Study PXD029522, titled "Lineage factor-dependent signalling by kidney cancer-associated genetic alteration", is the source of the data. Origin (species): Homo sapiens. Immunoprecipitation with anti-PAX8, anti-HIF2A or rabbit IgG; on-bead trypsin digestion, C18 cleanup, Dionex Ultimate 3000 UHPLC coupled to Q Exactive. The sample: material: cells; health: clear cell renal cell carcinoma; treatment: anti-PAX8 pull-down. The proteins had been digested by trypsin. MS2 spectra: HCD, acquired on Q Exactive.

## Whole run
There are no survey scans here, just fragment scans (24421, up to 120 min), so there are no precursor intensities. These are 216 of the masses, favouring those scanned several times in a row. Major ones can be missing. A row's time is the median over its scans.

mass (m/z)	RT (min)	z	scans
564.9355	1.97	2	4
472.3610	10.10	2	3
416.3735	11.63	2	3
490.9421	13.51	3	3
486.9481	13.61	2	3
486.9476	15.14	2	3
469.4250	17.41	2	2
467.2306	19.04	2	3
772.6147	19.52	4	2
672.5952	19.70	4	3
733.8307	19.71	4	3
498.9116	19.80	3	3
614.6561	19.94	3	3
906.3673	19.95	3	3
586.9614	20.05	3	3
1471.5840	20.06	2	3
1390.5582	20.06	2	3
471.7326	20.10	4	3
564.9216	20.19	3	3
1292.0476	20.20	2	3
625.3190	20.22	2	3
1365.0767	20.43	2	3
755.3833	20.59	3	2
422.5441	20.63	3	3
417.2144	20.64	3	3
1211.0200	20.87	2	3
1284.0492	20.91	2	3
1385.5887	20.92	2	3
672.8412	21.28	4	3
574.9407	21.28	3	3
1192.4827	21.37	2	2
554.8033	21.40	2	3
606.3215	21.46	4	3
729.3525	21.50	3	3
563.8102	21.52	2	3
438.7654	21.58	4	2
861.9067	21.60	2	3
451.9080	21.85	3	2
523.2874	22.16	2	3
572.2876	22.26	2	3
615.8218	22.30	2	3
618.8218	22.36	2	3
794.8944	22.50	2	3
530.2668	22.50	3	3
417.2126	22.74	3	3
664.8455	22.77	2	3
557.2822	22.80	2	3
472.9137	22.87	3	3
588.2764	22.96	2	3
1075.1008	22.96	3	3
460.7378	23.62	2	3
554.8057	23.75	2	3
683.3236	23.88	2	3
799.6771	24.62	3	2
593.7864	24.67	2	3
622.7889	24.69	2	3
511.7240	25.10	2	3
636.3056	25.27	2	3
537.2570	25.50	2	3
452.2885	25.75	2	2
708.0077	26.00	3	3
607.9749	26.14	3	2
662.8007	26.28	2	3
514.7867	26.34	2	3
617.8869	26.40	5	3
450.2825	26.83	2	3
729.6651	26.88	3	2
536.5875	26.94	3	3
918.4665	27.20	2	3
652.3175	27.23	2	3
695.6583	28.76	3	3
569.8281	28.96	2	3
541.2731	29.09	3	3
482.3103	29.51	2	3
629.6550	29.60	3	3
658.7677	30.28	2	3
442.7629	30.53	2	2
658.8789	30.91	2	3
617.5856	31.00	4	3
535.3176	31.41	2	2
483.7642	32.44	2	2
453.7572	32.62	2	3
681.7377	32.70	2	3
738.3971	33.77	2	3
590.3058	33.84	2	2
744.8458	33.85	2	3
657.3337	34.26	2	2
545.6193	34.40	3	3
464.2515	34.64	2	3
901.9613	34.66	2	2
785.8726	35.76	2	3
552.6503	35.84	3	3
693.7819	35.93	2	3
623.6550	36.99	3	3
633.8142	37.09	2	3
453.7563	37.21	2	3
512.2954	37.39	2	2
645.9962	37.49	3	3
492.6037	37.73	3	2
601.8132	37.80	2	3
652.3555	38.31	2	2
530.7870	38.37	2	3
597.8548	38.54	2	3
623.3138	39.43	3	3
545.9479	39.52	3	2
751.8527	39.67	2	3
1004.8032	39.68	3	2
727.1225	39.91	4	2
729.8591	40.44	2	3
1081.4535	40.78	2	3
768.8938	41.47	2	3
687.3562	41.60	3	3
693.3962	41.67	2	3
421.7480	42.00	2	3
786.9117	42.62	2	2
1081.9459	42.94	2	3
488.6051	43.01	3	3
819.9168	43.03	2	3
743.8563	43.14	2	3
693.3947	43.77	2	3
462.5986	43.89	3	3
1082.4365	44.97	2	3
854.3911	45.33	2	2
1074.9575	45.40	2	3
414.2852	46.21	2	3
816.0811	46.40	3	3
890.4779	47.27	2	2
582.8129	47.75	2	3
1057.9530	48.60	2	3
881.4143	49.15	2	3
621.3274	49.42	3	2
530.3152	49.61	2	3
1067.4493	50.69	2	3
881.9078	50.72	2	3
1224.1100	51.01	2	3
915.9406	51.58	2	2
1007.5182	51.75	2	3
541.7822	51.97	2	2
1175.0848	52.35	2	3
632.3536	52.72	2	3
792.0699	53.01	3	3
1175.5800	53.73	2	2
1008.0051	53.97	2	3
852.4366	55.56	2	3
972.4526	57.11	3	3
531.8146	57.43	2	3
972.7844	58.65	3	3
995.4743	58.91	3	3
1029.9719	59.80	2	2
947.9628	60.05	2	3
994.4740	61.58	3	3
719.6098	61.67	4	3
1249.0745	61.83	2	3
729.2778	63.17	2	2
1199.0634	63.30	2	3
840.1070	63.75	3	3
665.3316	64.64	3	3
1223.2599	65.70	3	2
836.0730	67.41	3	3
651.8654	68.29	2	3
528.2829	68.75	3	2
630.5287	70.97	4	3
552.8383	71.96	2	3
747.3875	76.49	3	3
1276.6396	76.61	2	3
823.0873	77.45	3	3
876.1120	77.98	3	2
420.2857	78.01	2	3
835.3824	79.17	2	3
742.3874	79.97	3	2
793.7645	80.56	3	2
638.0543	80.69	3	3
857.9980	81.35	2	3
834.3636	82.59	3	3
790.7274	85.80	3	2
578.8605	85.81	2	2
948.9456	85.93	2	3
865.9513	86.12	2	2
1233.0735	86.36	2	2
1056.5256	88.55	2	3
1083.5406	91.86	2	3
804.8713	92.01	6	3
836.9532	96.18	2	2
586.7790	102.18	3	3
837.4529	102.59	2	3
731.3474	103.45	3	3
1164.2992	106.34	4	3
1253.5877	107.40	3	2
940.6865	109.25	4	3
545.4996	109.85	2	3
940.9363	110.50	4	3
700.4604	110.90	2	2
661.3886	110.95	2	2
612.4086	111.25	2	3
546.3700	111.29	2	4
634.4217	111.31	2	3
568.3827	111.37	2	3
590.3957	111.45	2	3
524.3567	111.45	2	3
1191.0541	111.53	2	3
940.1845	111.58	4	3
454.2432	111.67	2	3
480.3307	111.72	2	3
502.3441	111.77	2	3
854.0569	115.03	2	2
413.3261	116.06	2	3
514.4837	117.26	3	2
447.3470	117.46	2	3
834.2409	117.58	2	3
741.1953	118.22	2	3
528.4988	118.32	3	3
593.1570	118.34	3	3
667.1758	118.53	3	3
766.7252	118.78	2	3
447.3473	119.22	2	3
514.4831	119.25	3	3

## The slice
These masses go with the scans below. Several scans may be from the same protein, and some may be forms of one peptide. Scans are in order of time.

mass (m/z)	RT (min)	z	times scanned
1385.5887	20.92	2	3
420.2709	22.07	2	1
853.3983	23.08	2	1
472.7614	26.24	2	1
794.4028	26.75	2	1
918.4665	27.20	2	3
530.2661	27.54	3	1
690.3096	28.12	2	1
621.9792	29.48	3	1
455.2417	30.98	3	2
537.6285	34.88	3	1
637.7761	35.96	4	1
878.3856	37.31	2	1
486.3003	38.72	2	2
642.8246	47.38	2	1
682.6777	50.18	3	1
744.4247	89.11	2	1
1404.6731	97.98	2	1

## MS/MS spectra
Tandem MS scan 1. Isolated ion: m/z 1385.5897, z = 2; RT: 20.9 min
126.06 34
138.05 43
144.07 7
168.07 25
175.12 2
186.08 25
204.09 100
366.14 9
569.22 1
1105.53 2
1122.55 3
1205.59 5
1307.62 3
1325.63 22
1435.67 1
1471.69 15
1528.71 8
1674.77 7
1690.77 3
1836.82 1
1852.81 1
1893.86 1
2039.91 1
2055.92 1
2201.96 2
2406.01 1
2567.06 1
Possible sequences: no peptide assigned

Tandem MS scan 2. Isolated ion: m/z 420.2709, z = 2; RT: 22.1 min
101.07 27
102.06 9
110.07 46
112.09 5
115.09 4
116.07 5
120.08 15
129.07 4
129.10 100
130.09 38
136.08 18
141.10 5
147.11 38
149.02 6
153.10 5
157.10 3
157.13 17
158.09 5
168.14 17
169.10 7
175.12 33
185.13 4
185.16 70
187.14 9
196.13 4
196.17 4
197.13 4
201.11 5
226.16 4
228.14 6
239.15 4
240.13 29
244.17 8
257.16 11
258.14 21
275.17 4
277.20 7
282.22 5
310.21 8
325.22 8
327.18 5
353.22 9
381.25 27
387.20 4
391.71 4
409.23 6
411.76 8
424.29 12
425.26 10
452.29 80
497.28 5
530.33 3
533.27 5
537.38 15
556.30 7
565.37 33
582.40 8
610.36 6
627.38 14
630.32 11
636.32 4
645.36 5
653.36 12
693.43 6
Possible sequences:
- LLPQLQK: low, 45%
Matched peaks:
101.07,immonium Q
129.10,y1-H2O+
130.09,y1-NH3+
147.11,y1+
257.16,y2-H2O+
258.14,y2-NH3+
275.17,y2+
411.76,prec-NH3++
424.29,a4+
452.29,b4+
537.38,a5+
565.37,b5+
693.43,b6+

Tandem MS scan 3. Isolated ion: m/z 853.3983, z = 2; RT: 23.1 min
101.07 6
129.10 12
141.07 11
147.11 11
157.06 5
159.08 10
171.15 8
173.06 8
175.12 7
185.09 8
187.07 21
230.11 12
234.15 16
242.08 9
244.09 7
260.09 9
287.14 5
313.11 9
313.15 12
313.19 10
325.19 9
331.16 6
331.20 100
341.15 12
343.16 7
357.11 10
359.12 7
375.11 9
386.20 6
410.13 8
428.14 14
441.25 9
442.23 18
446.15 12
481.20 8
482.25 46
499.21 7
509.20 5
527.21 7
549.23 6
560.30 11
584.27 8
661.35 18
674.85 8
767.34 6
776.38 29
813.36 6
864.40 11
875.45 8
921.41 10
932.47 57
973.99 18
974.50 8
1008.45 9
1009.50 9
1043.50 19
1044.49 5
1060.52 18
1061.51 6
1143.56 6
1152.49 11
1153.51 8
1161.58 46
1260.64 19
Possible sequences:
- ADGN(deam)SVTQGVDTTQPSK: very high, 99%
Matched peaks:
101.07,immonium Q
129.10,y1-H2O+
147.11,y1+
159.08,a2+
173.06,int(DG)
185.09,int(PS)
187.07,b2+
230.11,int(TQ)
234.15,y2+
242.08,int(GN(deam)S-H2O)
244.09,b3+
260.09,int(GN(deam)S)
287.14,int(TQG)
313.15,int(QPS)
313.19,y3-H2O+
331.16,int(TTQ)
331.20,y3+
359.12,b4+
375.11,int(DGN(deam)S)
386.20,int(VTQG)
441.25,y4-H2O+
442.23,y4-NH3+
446.15,b5+
527.21,b6-H2O+
560.30,y5+
661.35,y6+
776.38,y7+
875.45,y8+
932.47,y9+
1043.50,y10-NH3+
1060.52,y10+
1143.56,y11-H2O+
1161.58,y11+
1260.64,y12+

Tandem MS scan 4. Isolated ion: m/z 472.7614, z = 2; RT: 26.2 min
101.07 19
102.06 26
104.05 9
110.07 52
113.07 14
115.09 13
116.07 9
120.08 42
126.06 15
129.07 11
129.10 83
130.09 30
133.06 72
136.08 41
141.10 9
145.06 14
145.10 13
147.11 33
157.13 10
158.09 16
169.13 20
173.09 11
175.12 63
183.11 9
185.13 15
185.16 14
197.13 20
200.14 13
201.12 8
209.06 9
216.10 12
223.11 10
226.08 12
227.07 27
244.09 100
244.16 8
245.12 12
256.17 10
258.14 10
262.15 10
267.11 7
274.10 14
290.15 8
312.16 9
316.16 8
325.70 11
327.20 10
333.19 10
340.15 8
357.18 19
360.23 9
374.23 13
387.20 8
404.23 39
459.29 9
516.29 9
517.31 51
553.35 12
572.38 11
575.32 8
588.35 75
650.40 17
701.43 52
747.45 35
Possible sequences:
- DQLAIAASR: very high, 99%
Matched peaks:
101.07,immonium Q
158.09,y1-NH3+
175.12,y1+
216.10,a2+
226.08,b2-H2O+
227.07,b2-NH3+
244.09,b2+
245.12,y2-NH3+
256.17,int(AIA)
262.15,y2+
316.16,y3-NH3+
327.20,int(AIAA)
333.19,y3+
340.15,b3-NH3+
357.18,b3+
387.20,y4-NH3+
404.23,y4+
517.31,y5+
588.35,y6+
701.43,y7+

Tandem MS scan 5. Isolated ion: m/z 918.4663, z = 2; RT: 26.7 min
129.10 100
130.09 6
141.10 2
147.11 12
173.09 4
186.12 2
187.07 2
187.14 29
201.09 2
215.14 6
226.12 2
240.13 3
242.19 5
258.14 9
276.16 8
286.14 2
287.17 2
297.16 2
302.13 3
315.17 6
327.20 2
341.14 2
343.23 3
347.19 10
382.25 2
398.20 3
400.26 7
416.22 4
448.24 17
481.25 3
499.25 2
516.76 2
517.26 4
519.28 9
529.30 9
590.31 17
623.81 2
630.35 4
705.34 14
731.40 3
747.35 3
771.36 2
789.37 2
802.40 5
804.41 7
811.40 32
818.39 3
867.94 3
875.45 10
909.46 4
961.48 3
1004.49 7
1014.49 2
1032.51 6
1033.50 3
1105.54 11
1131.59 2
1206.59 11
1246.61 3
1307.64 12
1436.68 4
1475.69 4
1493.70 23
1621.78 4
Possible sequences:
- TLKGETTTEAVDAATAEK: very high, 99%
Matched peaks:
129.10,y1-H2O+
130.09,y1-NH3+
147.11,y1+
173.09,int(AT)
186.12,int(KG)
187.07,int(GE)
187.14,a2+
201.09,int(EA)
215.14,b2+
242.19,int(LK)
258.14,y2-H2O+
276.16,y2+
286.14,int(AVD)
297.16,int(KGE-H2O)
302.13,int(TEA)
315.17,int(KGE)
343.23,b3+
347.19,y3+
382.25,b4-H2O+
400.26,b4+
416.22,int(KGET)
448.24,y4+
481.25,b9++
516.76,b10++
519.28,y5+
529.30,b5+
590.31,y6+
623.81,b12++
630.35,b6+
705.34,y7+
731.40,b7+
747.35,y15++
802.40,y16-H2O++
804.41,y8+
811.40,y16++
867.94,y17++
875.45,y9+
909.46,prec-H2O++
961.48,b9+
1004.49,y10+
1032.51,b10+
1105.54,y11+
1131.59,b11+
1206.59,y12+
1246.61,b12+
1307.64,y13+
1436.68,y14+
1475.69,y15-H2O+
1493.70,y15+
1621.78,y16+

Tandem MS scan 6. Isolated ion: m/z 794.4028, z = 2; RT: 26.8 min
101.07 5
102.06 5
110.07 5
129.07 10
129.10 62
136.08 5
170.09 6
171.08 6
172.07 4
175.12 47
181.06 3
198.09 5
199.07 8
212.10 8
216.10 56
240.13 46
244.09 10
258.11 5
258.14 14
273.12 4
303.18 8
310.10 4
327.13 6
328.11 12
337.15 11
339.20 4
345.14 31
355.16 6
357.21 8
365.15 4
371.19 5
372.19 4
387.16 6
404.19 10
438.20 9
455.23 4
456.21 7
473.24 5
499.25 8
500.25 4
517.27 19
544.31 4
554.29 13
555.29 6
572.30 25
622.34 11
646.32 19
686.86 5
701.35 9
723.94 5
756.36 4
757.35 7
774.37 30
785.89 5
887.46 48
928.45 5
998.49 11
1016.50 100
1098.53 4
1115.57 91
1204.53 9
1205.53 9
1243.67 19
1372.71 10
Possible sequences:
- TNEKVELQELNDR: very high, 99%
Matched peaks:
101.07,immonium Q
102.06,immonium E
175.12,y1+
198.09,b2-H2O+
199.07,b2-NH3+
216.10,b2+
240.13,int(EK-H2O)
244.09,int(NE)
258.11,int(QE)
258.14,int(EK)
273.12,y2-NH3+
327.13,b3-H2O+
328.11,b3-NH3+
339.20,int(EKV-H2O)
345.14,b3+
357.21,int(EKV)
371.19,int(ELQ)
372.19,int(NEK)
387.16,y3-NH3+
404.19,y3+
455.23,b4-H2O+
456.21,b4-NH3+
473.24,b4+
500.25,y4-NH3+
517.27,y4+
544.31,a5+
554.29,b5-H2O+
572.30,b5+
622.34,y10++
646.32,y5+
686.86,y11++
701.35,b6+
756.36,y6-H2O+
757.35,y6-NH3+
774.37,y6+
785.89,prec-NH3++
887.46,y7+
998.49,y8-H2O+
1016.50,y8+
1098.53,y9-NH3+
1115.57,y9+
1243.67,y10+
1372.71,y11+

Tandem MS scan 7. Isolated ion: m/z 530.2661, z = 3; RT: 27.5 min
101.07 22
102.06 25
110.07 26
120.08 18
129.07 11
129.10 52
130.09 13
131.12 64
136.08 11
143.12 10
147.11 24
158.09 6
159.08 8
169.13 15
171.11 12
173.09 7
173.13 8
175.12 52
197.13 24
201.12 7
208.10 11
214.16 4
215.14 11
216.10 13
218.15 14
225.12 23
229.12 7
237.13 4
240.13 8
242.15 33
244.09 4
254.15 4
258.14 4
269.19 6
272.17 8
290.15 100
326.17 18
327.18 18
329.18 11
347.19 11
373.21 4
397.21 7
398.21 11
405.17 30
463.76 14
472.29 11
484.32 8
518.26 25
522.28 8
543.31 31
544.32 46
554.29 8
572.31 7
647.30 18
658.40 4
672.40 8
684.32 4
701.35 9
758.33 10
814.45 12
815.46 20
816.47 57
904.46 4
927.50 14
Relative to scan 6, this peptide measures about 0.99 Da heavier. Recurring here: that scan's b2+, b5+, b6+ and y1+. Moved by the same mass: scan 6's y3+ to 405.17, y4+ to 518.26, y5+ to 647.30.
Possible sequences:
- TNEKVELQELN(deam)DR: very high, 99%
Matched peaks:
101.07,immonium Q
102.06,immonium E
158.09,y1-NH3+
175.12,y1+
216.10,b2+
290.15,y2+
405.17,y3+
518.26,y4+
554.29,b5-H2O+
572.31,b5+
647.30,y5+
684.32,b6-NH3+
701.35,b6+
758.33,y6-NH3+

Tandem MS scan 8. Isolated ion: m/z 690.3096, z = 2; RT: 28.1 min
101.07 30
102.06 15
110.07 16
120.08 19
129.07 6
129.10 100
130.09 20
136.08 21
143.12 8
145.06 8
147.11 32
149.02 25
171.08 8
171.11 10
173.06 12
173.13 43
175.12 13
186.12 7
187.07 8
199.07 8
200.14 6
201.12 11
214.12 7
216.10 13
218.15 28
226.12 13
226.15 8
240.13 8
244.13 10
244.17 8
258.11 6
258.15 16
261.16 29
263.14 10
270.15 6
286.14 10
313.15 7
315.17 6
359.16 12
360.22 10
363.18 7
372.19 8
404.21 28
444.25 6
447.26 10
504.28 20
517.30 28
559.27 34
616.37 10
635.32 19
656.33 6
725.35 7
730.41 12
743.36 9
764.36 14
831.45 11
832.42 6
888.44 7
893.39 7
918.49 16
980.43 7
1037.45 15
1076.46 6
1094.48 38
Possible sequences:
- DGLGGSEEMGSVNK: very high, 99%
Matched peaks:
102.06,immonium E
129.10,y1-H2O+
130.09,y1-NH3+
145.06,a2+
147.11,y1+
173.06,b2+
244.13,y2-NH3+
258.15,a3+
261.16,y2+
286.14,b3+
315.17,int(LGGS)
360.22,y3+
447.26,y4+
504.28,y5+
635.32,y6+
764.36,y7+
980.43,y9+
1037.45,y10+
1094.48,y11+

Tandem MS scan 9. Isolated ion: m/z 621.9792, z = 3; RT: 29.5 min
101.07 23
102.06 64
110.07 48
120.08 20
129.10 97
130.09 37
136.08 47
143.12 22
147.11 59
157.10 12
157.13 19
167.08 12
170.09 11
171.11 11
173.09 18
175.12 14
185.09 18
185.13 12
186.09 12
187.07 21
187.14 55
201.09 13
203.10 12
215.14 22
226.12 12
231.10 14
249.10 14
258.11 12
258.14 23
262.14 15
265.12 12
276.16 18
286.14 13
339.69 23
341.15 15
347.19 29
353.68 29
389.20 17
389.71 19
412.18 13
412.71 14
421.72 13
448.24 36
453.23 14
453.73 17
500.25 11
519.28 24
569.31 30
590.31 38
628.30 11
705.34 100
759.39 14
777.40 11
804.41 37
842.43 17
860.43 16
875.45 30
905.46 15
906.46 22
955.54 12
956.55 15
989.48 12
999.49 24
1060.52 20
Possible sequences:
- TLKGETT(fo)TEAVDAATAEK: very low, 35%
- TLKGET(fo)TTEAVDAATAEK: very low, 35%
- (fo)-TLKGETTTEAVDAATAEK: very low, 5%
The doubt is over which residue is modified.
Matched peaks (best match):
102.06,immonium E
129.10,y1-H2O+
130.09,y1-NH3+
147.11,y1+
187.14,a2+
215.14,b2+
258.11,int(DAA)
258.14,y2-H2O+
276.16,y2+
286.14,int(AVD)
347.19,y3+
421.72,b8-H2O++
448.24,y4+
519.28,y5+
590.31,y6+
705.34,y7+
759.39,b7+
804.41,y8+
842.43,b8-H2O+
860.43,b8+
875.45,y9+
989.48,b9+
1060.52,b10+

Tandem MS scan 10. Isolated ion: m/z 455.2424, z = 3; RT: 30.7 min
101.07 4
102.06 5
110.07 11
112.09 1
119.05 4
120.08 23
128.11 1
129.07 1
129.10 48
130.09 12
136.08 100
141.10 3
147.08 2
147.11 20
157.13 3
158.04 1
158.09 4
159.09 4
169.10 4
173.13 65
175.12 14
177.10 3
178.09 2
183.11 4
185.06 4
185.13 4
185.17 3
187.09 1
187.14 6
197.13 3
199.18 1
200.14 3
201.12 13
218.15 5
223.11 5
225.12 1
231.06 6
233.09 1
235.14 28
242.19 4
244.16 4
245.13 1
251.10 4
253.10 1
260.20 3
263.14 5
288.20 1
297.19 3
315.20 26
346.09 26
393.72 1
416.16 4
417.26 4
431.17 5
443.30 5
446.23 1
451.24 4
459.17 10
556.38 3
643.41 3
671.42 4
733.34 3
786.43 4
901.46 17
Possible sequences:
- VYSLN(deam)DDLKPAK: very high, 99%
Matched peaks:
129.10,y1-H2O+
130.09,y1-NH3+
136.08,immonium Y
141.10,int(PA-CO)
147.11,y1+
169.10,int(PA)
200.14,y2-H2O+
201.12,y2-NH3+
218.15,y2+
223.11,int(YS-CO)
231.06,int(N(deam)D)
233.09,int(YS-H2O)
235.14,a2+
242.19,int(LK)
245.13,b2-H2O+
251.10,int(YS)
263.14,b2+
297.19,y3-H2O+
315.20,y3+
346.09,int(N(deam)DD)
393.72,y7++
431.17,int(SLN(deam)D)
443.30,y4+
451.24,y8++
459.17,int(LN(deam)DD)
556.38,y5+
671.42,y6+
786.43,y7+
901.46,y8+

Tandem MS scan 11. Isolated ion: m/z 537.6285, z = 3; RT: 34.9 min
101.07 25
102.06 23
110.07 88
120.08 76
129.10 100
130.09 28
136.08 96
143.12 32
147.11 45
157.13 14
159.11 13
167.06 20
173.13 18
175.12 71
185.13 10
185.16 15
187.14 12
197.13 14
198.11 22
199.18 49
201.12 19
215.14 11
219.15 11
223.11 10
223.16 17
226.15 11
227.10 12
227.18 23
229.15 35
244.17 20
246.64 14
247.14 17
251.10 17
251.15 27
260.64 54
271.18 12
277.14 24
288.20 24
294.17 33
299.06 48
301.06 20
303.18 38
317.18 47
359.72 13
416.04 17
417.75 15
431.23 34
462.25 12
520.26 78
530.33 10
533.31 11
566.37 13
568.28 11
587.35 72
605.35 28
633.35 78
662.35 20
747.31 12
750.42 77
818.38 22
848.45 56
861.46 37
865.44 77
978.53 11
Possible sequences:
- HRPELIDYGK(glut)LR: high, 90%
Matched peaks:
102.06,immonium E
110.07,immonium H
136.08,immonium Y
175.12,y1+
199.18,int(LI-CO)
227.10,int(PE)
227.18,int(LI)
260.64,b4++
271.18,y2-NH3+
277.14,b2-NH3+
288.20,y2+
294.17,b2+
317.18,b5++
431.23,b7++
520.26,b4+
530.33,y3+
587.35,y4+
605.35,a5+
633.35,b5+
750.42,y5+
861.46,b7+
865.44,y6+
978.53,y7+

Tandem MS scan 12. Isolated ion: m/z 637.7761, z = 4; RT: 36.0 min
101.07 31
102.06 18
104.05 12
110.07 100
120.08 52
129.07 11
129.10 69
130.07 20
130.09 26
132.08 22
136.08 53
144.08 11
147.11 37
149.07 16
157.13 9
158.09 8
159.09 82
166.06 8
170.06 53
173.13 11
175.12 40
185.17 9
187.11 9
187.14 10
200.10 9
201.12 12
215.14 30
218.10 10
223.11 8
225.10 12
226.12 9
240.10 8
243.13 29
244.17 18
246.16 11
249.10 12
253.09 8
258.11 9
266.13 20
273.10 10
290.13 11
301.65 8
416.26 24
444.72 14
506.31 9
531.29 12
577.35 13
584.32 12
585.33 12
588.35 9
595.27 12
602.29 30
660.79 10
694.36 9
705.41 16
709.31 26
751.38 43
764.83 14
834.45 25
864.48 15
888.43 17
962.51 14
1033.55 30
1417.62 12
Possible sequences:
- WMEQYQHQPMADDHGYDAVAR: very high, 99%
Matched peaks:
101.07,immonium Q
102.06,immonium E
104.05,immonium M
110.07,immonium H
136.08,immonium Y
158.09,y1-NH3+
159.09,immonium W
175.12,y1+
246.16,y2+
290.13,a2+
416.26,y4+
444.72,y8++
531.29,y5+
595.27,y11++
660.79,y12++
694.36,y6+
709.31,y13++
751.38,y7+
764.83,y14-NH3++
888.43,y8+
1417.62,y13+

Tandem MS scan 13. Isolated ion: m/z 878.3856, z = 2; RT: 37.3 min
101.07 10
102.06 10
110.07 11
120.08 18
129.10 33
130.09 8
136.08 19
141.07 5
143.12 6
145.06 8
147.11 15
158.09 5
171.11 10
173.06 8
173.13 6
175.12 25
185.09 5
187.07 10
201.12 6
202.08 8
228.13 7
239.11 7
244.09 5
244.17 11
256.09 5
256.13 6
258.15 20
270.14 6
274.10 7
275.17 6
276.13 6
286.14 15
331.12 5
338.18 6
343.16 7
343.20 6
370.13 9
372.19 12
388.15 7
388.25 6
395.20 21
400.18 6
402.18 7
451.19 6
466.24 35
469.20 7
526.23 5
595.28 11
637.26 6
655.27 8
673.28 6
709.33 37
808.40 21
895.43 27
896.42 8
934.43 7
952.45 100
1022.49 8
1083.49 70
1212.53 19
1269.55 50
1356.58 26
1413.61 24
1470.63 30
Possible sequences:
- DGLGGSGEMGSVNEAGYR: very high, 99%
Matched peaks:
102.06,immonium E
136.08,immonium Y
143.12,int(GL-CO)
145.06,a2+
158.09,y1-NH3+
171.11,int(GL)
173.06,b2+
175.12,y1+
187.07,int(GE)
202.08,int(GGS)
228.13,int(GLG)
244.09,int(NE)
256.09,int(SGE-H2O)
258.15,a3+
274.10,int(SGE)
286.14,b3+
331.12,int(GSGE)
338.18,y2+
343.16,b4+
372.19,a5+
395.20,y3+
400.18,b5+
466.24,y4+
469.20,b6-H2O+
526.23,b7-H2O+
595.28,y5+
655.27,b8-H2O+
673.28,b8+
709.33,y6+
808.40,y7+
895.43,y8+
934.43,y9-H2O+
952.45,y9+
1083.49,y10+
1212.53,y11+
1269.55,y12+
1356.58,y13+
1413.61,y14+
1470.63,y15+

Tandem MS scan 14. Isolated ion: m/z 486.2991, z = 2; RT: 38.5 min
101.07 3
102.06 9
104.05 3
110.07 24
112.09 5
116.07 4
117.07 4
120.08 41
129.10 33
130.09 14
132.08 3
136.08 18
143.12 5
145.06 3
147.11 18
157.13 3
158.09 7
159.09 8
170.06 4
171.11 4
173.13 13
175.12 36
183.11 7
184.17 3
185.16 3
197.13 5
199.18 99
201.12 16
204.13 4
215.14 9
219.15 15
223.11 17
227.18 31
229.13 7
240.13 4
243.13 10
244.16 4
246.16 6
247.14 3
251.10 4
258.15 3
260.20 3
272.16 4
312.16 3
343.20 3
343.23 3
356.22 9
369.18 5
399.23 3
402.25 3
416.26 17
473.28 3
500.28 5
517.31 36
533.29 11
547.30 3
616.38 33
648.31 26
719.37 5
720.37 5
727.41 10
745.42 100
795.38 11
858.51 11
Possible sequences:
- LIEVTGLAR: very high, 99%
Matched peaks:
102.06,immonium E
112.09,immonium R-NH3
143.12,int(GL-CO)
158.09,y1-NH3+
171.11,int(GL)
173.13,int(VT-CO)
175.12,y1+
183.11,int(VT-H2O)
199.18,a2+
201.12,int(VT)
215.14,int(IE-CO)
227.18,b2+
240.13,int(VTG-H2O)
243.13,int(IE)
246.16,y2+
258.15,int(VTG)
272.16,int(TGL)
343.20,int(TGLA)
356.22,b3+
399.23,y4-NH3+
416.26,y4+
500.28,y5-NH3+
517.31,y5+
616.38,y6+
727.41,y7-H2O+
745.42,y7+
858.51,y8+

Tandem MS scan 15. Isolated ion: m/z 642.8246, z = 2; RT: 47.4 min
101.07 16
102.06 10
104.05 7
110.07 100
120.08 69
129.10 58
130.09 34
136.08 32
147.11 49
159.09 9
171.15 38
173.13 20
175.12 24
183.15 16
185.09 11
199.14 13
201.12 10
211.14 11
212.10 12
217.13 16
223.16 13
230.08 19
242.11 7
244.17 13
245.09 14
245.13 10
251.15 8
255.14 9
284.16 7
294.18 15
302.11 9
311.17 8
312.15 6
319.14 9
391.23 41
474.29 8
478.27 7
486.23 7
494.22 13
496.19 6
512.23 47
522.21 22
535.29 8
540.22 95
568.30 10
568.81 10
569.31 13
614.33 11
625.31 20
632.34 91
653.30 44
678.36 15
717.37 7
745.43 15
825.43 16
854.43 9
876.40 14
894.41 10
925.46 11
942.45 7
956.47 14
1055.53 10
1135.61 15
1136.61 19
Possible sequences:
- QTVMFSATFPR: very high, 99%
Matched peaks:
101.07,a1+
104.05,immonium M
120.08,immonium F
175.12,y1+
212.10,b2-H2O+
255.14,y2-NH3+
311.17,b3-H2O+
312.15,b3-NH3+
678.36,y6+
825.43,y7+
956.47,y8+
1055.53,y9+

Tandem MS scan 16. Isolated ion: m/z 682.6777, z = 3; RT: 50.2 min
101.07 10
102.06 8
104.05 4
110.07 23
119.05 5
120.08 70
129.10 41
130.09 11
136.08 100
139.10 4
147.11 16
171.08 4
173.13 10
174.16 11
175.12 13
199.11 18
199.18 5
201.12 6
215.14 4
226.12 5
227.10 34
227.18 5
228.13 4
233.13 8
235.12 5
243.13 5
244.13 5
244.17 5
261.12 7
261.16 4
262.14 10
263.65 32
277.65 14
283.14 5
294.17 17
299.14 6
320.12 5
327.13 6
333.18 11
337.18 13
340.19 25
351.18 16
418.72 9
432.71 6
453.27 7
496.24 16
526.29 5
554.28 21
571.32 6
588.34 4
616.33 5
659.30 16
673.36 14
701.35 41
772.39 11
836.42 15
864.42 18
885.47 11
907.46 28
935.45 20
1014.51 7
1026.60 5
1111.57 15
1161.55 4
Possible sequences:
- RHPYFYAPELLYYAN(deam)K: high, 95%
Matched peaks:
102.06,immonium E
110.07,immonium H
120.08,immonium F
129.10,y1-H2O+
130.09,y1-NH3+
136.08,immonium Y
147.11,y1+
199.11,int(PE-CO)
199.18,int(LL-CO)
215.14,int(EL-CO)
227.10,int(PE)
227.18,int(LL)
233.13,int(PY-CO)
235.12,int(HP)
243.13,int(EL)
244.13,y2-H2O+
261.12,int(PY)
262.14,y2+
277.65,b4++
294.17,b2+
299.14,int(YY-CO)
327.13,int(YY)
333.18,y3+
340.19,int(PEL)
351.18,b5++
432.71,b6++
453.27,int(PELL)
496.24,y4+
526.29,a4+
554.28,b4+
616.33,int(PELLY)
659.30,y5+
673.36,a5+
701.35,b5+
772.39,y6+
836.42,a6+
864.42,b6+
885.47,y7+
907.46,a7+
935.45,b7+
1014.51,y8+
1111.57,y9+
1161.55,b9+

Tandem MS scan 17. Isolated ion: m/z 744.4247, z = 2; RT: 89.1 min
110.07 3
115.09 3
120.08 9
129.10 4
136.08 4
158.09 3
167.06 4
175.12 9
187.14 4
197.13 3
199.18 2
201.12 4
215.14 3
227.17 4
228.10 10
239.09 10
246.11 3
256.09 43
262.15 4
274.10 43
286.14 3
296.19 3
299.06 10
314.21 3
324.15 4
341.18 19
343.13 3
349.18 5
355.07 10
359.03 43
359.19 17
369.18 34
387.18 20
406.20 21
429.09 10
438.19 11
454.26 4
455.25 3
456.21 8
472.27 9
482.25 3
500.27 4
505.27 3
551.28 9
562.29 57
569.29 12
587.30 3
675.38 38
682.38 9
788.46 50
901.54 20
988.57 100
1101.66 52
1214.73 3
Possible sequences:
- N(deam)GTIISIILGVGSSR: very high, 98%
Matched peaks:
158.09,y1-NH3+
175.12,y1+
187.14,int(TI-CO)
197.13,int(TI-H2O)
199.18,int(II-CO)
201.12,int(IS)
215.14,int(TI)
227.17,int(II)
246.11,a3+
256.09,b3-H2O+
262.15,y2+
274.10,b3+
296.19,int(IIS-H2O)
314.21,int(IIS)
349.18,y3+
359.19,a4+
369.18,b4-H2O+
387.18,b4+
406.20,y4+
472.27,a5+
482.25,b5-H2O+
500.27,b5+
505.27,y5+
562.29,y6+
569.29,b6-H2O+
587.30,b6+
675.38,y7+
682.38,b7-H2O+
788.46,y8+
901.54,y9+
988.57,y10+
1101.66,y11+
1214.73,y12+

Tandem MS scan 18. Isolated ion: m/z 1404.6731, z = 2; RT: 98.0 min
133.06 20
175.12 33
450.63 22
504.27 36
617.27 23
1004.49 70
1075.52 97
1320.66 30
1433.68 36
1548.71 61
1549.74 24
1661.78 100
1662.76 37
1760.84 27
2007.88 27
Possible sequences:
- ASTLDEIADMVLDNMIASGQLDESIR picked at isotope +1: high, 90%
Matched peaks:
175.12,y1+
504.27,y4+
617.27,b6+
1004.49,y9+
1075.52,y10+
1433.68,y13+
1548.71,y14+
1661.78,y15+
1760.84,y16+

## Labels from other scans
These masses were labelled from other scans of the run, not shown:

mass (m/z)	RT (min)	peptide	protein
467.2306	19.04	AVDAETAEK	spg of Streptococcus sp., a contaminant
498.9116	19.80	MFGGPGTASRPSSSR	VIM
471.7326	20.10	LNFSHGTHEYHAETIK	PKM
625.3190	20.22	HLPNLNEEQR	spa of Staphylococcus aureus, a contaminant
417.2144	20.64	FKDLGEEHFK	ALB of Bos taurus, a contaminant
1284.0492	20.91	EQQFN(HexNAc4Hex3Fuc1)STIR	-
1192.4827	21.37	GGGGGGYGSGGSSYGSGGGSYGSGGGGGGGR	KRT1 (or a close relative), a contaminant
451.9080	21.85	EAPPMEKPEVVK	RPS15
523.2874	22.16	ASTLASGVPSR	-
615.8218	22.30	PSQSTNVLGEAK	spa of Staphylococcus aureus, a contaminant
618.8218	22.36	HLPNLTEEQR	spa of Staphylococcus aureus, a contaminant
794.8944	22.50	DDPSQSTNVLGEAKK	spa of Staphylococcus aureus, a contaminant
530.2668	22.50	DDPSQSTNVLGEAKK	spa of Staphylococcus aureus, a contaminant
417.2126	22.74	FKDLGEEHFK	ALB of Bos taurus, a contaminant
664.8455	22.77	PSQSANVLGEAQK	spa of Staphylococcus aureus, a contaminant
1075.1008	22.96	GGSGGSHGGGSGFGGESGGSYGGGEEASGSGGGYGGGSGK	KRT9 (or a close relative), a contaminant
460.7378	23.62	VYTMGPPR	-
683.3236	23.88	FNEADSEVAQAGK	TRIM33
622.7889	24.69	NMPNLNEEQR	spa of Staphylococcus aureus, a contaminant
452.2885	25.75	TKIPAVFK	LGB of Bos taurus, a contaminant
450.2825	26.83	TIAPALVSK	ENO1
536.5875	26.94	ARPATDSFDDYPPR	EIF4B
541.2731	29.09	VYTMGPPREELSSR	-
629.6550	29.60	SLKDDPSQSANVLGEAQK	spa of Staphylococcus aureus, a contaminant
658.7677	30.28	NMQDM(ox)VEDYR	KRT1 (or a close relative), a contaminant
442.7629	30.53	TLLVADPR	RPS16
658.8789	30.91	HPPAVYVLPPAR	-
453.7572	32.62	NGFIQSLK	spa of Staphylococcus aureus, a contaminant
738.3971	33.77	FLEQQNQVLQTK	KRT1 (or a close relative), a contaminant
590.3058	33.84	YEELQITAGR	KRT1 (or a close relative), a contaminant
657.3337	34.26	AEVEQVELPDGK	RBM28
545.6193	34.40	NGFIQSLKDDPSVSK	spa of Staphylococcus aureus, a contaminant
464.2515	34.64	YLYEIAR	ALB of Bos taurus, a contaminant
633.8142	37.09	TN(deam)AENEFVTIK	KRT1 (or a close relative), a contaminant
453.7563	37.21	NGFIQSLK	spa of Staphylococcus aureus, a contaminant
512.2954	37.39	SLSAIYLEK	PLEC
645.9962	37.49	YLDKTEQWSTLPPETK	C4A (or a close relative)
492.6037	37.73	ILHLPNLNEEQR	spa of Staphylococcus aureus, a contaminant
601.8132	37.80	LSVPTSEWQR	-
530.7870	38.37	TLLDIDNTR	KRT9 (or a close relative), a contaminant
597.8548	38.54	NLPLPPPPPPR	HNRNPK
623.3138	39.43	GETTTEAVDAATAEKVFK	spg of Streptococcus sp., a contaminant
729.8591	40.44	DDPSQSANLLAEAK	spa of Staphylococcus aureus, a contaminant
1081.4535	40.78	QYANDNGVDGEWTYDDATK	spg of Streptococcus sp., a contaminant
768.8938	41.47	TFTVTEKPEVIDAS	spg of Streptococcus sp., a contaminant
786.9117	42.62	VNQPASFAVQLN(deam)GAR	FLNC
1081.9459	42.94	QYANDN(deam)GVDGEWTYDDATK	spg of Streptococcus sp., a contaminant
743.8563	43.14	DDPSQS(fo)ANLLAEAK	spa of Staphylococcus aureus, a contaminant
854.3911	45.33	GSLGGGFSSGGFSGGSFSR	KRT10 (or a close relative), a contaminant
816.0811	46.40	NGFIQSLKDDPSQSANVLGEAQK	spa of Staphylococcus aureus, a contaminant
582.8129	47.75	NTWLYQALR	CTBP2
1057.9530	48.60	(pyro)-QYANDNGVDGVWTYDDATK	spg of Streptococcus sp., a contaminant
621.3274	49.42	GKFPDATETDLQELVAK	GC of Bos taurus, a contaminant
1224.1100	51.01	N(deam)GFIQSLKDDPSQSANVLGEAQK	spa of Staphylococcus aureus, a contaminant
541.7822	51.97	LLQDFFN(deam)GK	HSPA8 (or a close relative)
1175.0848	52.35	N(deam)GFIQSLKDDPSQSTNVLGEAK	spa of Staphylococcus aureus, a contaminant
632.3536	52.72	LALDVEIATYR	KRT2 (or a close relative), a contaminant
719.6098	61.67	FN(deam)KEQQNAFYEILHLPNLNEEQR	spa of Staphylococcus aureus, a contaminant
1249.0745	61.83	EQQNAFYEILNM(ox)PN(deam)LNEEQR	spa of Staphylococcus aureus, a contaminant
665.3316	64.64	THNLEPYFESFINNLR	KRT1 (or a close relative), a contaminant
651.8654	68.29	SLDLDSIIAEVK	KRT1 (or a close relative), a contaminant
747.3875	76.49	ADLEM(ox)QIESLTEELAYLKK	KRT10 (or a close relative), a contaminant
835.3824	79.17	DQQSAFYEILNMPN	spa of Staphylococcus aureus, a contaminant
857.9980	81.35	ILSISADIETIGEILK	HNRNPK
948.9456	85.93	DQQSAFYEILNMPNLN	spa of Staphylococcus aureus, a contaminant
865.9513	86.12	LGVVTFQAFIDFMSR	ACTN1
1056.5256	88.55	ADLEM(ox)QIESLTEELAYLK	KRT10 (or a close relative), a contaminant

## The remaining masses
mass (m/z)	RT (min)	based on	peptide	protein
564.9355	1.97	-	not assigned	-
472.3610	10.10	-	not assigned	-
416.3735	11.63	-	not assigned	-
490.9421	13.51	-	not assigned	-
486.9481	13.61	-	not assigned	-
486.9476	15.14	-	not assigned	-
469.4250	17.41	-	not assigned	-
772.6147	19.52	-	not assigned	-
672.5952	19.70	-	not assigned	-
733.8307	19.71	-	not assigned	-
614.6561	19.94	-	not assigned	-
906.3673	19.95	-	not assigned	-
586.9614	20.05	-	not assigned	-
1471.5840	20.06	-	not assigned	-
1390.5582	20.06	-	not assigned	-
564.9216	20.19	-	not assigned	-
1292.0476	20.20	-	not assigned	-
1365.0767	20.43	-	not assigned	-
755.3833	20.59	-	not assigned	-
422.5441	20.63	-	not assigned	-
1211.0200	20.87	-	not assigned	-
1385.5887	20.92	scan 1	not assigned	-
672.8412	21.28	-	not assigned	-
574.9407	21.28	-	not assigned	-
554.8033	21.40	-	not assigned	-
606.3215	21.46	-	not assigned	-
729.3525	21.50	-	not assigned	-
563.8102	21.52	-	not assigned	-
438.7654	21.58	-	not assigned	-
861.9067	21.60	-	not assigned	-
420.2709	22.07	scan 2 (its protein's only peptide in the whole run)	LLPQLQK (only a guess)	MOCS1, if the peptide is right (rests on one peptide)
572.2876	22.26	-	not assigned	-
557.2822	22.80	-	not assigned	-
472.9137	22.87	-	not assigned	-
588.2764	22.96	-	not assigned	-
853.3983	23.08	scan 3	ADGN(deam)SVTQGVDTTQPSK	-
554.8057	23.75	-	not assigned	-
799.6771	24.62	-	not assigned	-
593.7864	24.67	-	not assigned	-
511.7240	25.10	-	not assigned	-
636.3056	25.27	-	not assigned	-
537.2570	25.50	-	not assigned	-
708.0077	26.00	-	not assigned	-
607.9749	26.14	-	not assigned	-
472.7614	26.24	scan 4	DQLAIAASR	ZHX2
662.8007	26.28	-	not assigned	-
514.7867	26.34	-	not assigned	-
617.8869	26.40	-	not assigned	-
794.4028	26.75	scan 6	TNEKVELQELNDR	VIM (or a close relative)
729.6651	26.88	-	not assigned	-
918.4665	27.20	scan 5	TLKGETTTEAVDAATAEK	spg of Streptococcus sp., a contaminant
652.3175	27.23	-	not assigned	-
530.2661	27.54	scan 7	TNEKVELQELN(deam)DR	VIM (or a close relative)
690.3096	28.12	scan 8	DGLGGSEEMGSVNK	IGFN1
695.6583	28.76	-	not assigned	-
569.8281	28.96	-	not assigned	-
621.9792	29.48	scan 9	TLKGETT(fo)TEAVDAATAEK (only a guess)	spg of Streptococcus sp., a contaminant, if the peptide is right
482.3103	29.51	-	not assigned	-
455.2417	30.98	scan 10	VYSLN(deam)DDLKPAK	C5
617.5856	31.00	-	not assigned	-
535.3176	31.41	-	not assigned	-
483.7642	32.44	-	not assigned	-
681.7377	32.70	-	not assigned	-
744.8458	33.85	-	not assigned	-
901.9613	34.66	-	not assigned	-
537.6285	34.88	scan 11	HRPELIDYGK(glut)LR	ACTN1
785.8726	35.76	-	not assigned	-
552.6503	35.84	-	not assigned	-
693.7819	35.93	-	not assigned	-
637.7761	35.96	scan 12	WMEQYQHQPMADDHGYDAVAR	ZHX2
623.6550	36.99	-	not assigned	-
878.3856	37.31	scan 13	DGLGGSGEMGSVNEAGYR	IGFN1
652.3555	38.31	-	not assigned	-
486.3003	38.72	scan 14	LIEVTGLAR	ZHX2
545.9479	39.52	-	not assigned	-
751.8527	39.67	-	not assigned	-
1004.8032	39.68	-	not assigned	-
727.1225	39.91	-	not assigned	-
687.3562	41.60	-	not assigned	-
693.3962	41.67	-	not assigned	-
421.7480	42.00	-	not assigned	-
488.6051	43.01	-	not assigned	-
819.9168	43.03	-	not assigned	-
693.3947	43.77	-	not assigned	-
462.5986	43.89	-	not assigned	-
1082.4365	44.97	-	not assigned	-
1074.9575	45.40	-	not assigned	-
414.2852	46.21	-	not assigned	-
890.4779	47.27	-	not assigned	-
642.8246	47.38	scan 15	QTVMFSATFPR	DDX46
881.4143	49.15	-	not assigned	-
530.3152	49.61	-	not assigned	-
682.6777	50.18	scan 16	RHPYFYAPELLYYAN(deam)K	ALB of Bos taurus, a contaminant
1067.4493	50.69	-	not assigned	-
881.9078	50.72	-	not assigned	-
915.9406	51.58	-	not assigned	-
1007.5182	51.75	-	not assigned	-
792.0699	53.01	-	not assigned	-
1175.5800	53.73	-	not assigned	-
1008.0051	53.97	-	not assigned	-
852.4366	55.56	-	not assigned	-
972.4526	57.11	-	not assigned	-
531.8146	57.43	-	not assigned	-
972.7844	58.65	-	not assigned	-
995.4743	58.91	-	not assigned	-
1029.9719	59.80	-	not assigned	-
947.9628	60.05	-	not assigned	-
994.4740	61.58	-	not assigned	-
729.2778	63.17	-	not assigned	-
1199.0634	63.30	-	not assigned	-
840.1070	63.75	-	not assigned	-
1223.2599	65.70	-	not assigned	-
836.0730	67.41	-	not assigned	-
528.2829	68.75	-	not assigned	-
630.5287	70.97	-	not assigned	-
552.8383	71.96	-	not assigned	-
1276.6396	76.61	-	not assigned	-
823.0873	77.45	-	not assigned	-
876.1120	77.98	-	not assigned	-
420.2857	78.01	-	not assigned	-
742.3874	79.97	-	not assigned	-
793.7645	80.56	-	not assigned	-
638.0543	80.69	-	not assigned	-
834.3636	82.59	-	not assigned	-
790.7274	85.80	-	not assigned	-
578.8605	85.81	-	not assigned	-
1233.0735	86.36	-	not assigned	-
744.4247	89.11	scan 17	N(deam)GTIISIILGVGSSR	MB21D2
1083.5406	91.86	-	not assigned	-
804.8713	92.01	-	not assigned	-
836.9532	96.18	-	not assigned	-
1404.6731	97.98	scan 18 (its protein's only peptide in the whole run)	ASTLDEIADMVLDNMIASGQLDESIR picked at isotope +1	SLC4A7 (rests on one peptide)
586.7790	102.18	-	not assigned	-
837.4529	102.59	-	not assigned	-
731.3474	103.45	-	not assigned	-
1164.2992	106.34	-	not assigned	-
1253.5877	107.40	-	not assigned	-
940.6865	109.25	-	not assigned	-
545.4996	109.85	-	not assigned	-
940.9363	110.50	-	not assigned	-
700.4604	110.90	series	probably a PEG-type polymer or detergent, in a series 44.026 Da apart in neutral mass	-
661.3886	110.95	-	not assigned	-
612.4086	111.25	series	probably a PEG-type polymer or detergent, in a series 44.026 Da apart in neutral mass	-
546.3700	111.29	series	probably a PEG-type polymer or detergent, in a series 44.026 Da apart in neutral mass	-
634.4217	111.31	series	probably a PEG-type polymer or detergent, in a series 44.026 Da apart in neutral mass	-
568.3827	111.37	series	probably a PEG-type polymer or detergent, in a series 44.026 Da apart in neutral mass	-
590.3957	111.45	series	probably a PEG-type polymer or detergent, in a series 44.026 Da apart in neutral mass	-
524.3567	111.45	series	probably a PEG-type polymer or detergent, in a series 44.026 Da apart in neutral mass	-
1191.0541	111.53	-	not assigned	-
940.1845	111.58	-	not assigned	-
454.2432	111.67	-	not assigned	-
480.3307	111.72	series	probably a PEG-type polymer or detergent, in a series 44.026 Da apart in neutral mass	-
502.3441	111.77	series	probably a PEG-type polymer or detergent, in a series 44.026 Da apart in neutral mass	-
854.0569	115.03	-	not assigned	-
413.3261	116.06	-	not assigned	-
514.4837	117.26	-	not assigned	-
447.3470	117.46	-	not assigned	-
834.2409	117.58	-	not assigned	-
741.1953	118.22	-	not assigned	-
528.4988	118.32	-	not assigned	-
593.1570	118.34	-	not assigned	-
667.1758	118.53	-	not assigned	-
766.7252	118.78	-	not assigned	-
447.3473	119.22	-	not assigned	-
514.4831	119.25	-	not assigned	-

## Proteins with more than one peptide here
- Scans 4, 12 and 14: 3 peptides of Zinc fingers and homeoboxes protein 2 (ZHX2, Q9Y6X8). These scans cover residues 472-480, 509-517 and 690-710 of its 837 residues.
- Scans 8 and 13: 2 peptides of Isoform 5 of Immunoglobulin-like and fibronectin type III domain-containing protein 1 (IGFN1, Q86VF2-5). These scans cover residues 1550-1563 and 1586-1603 of its 3708 residues.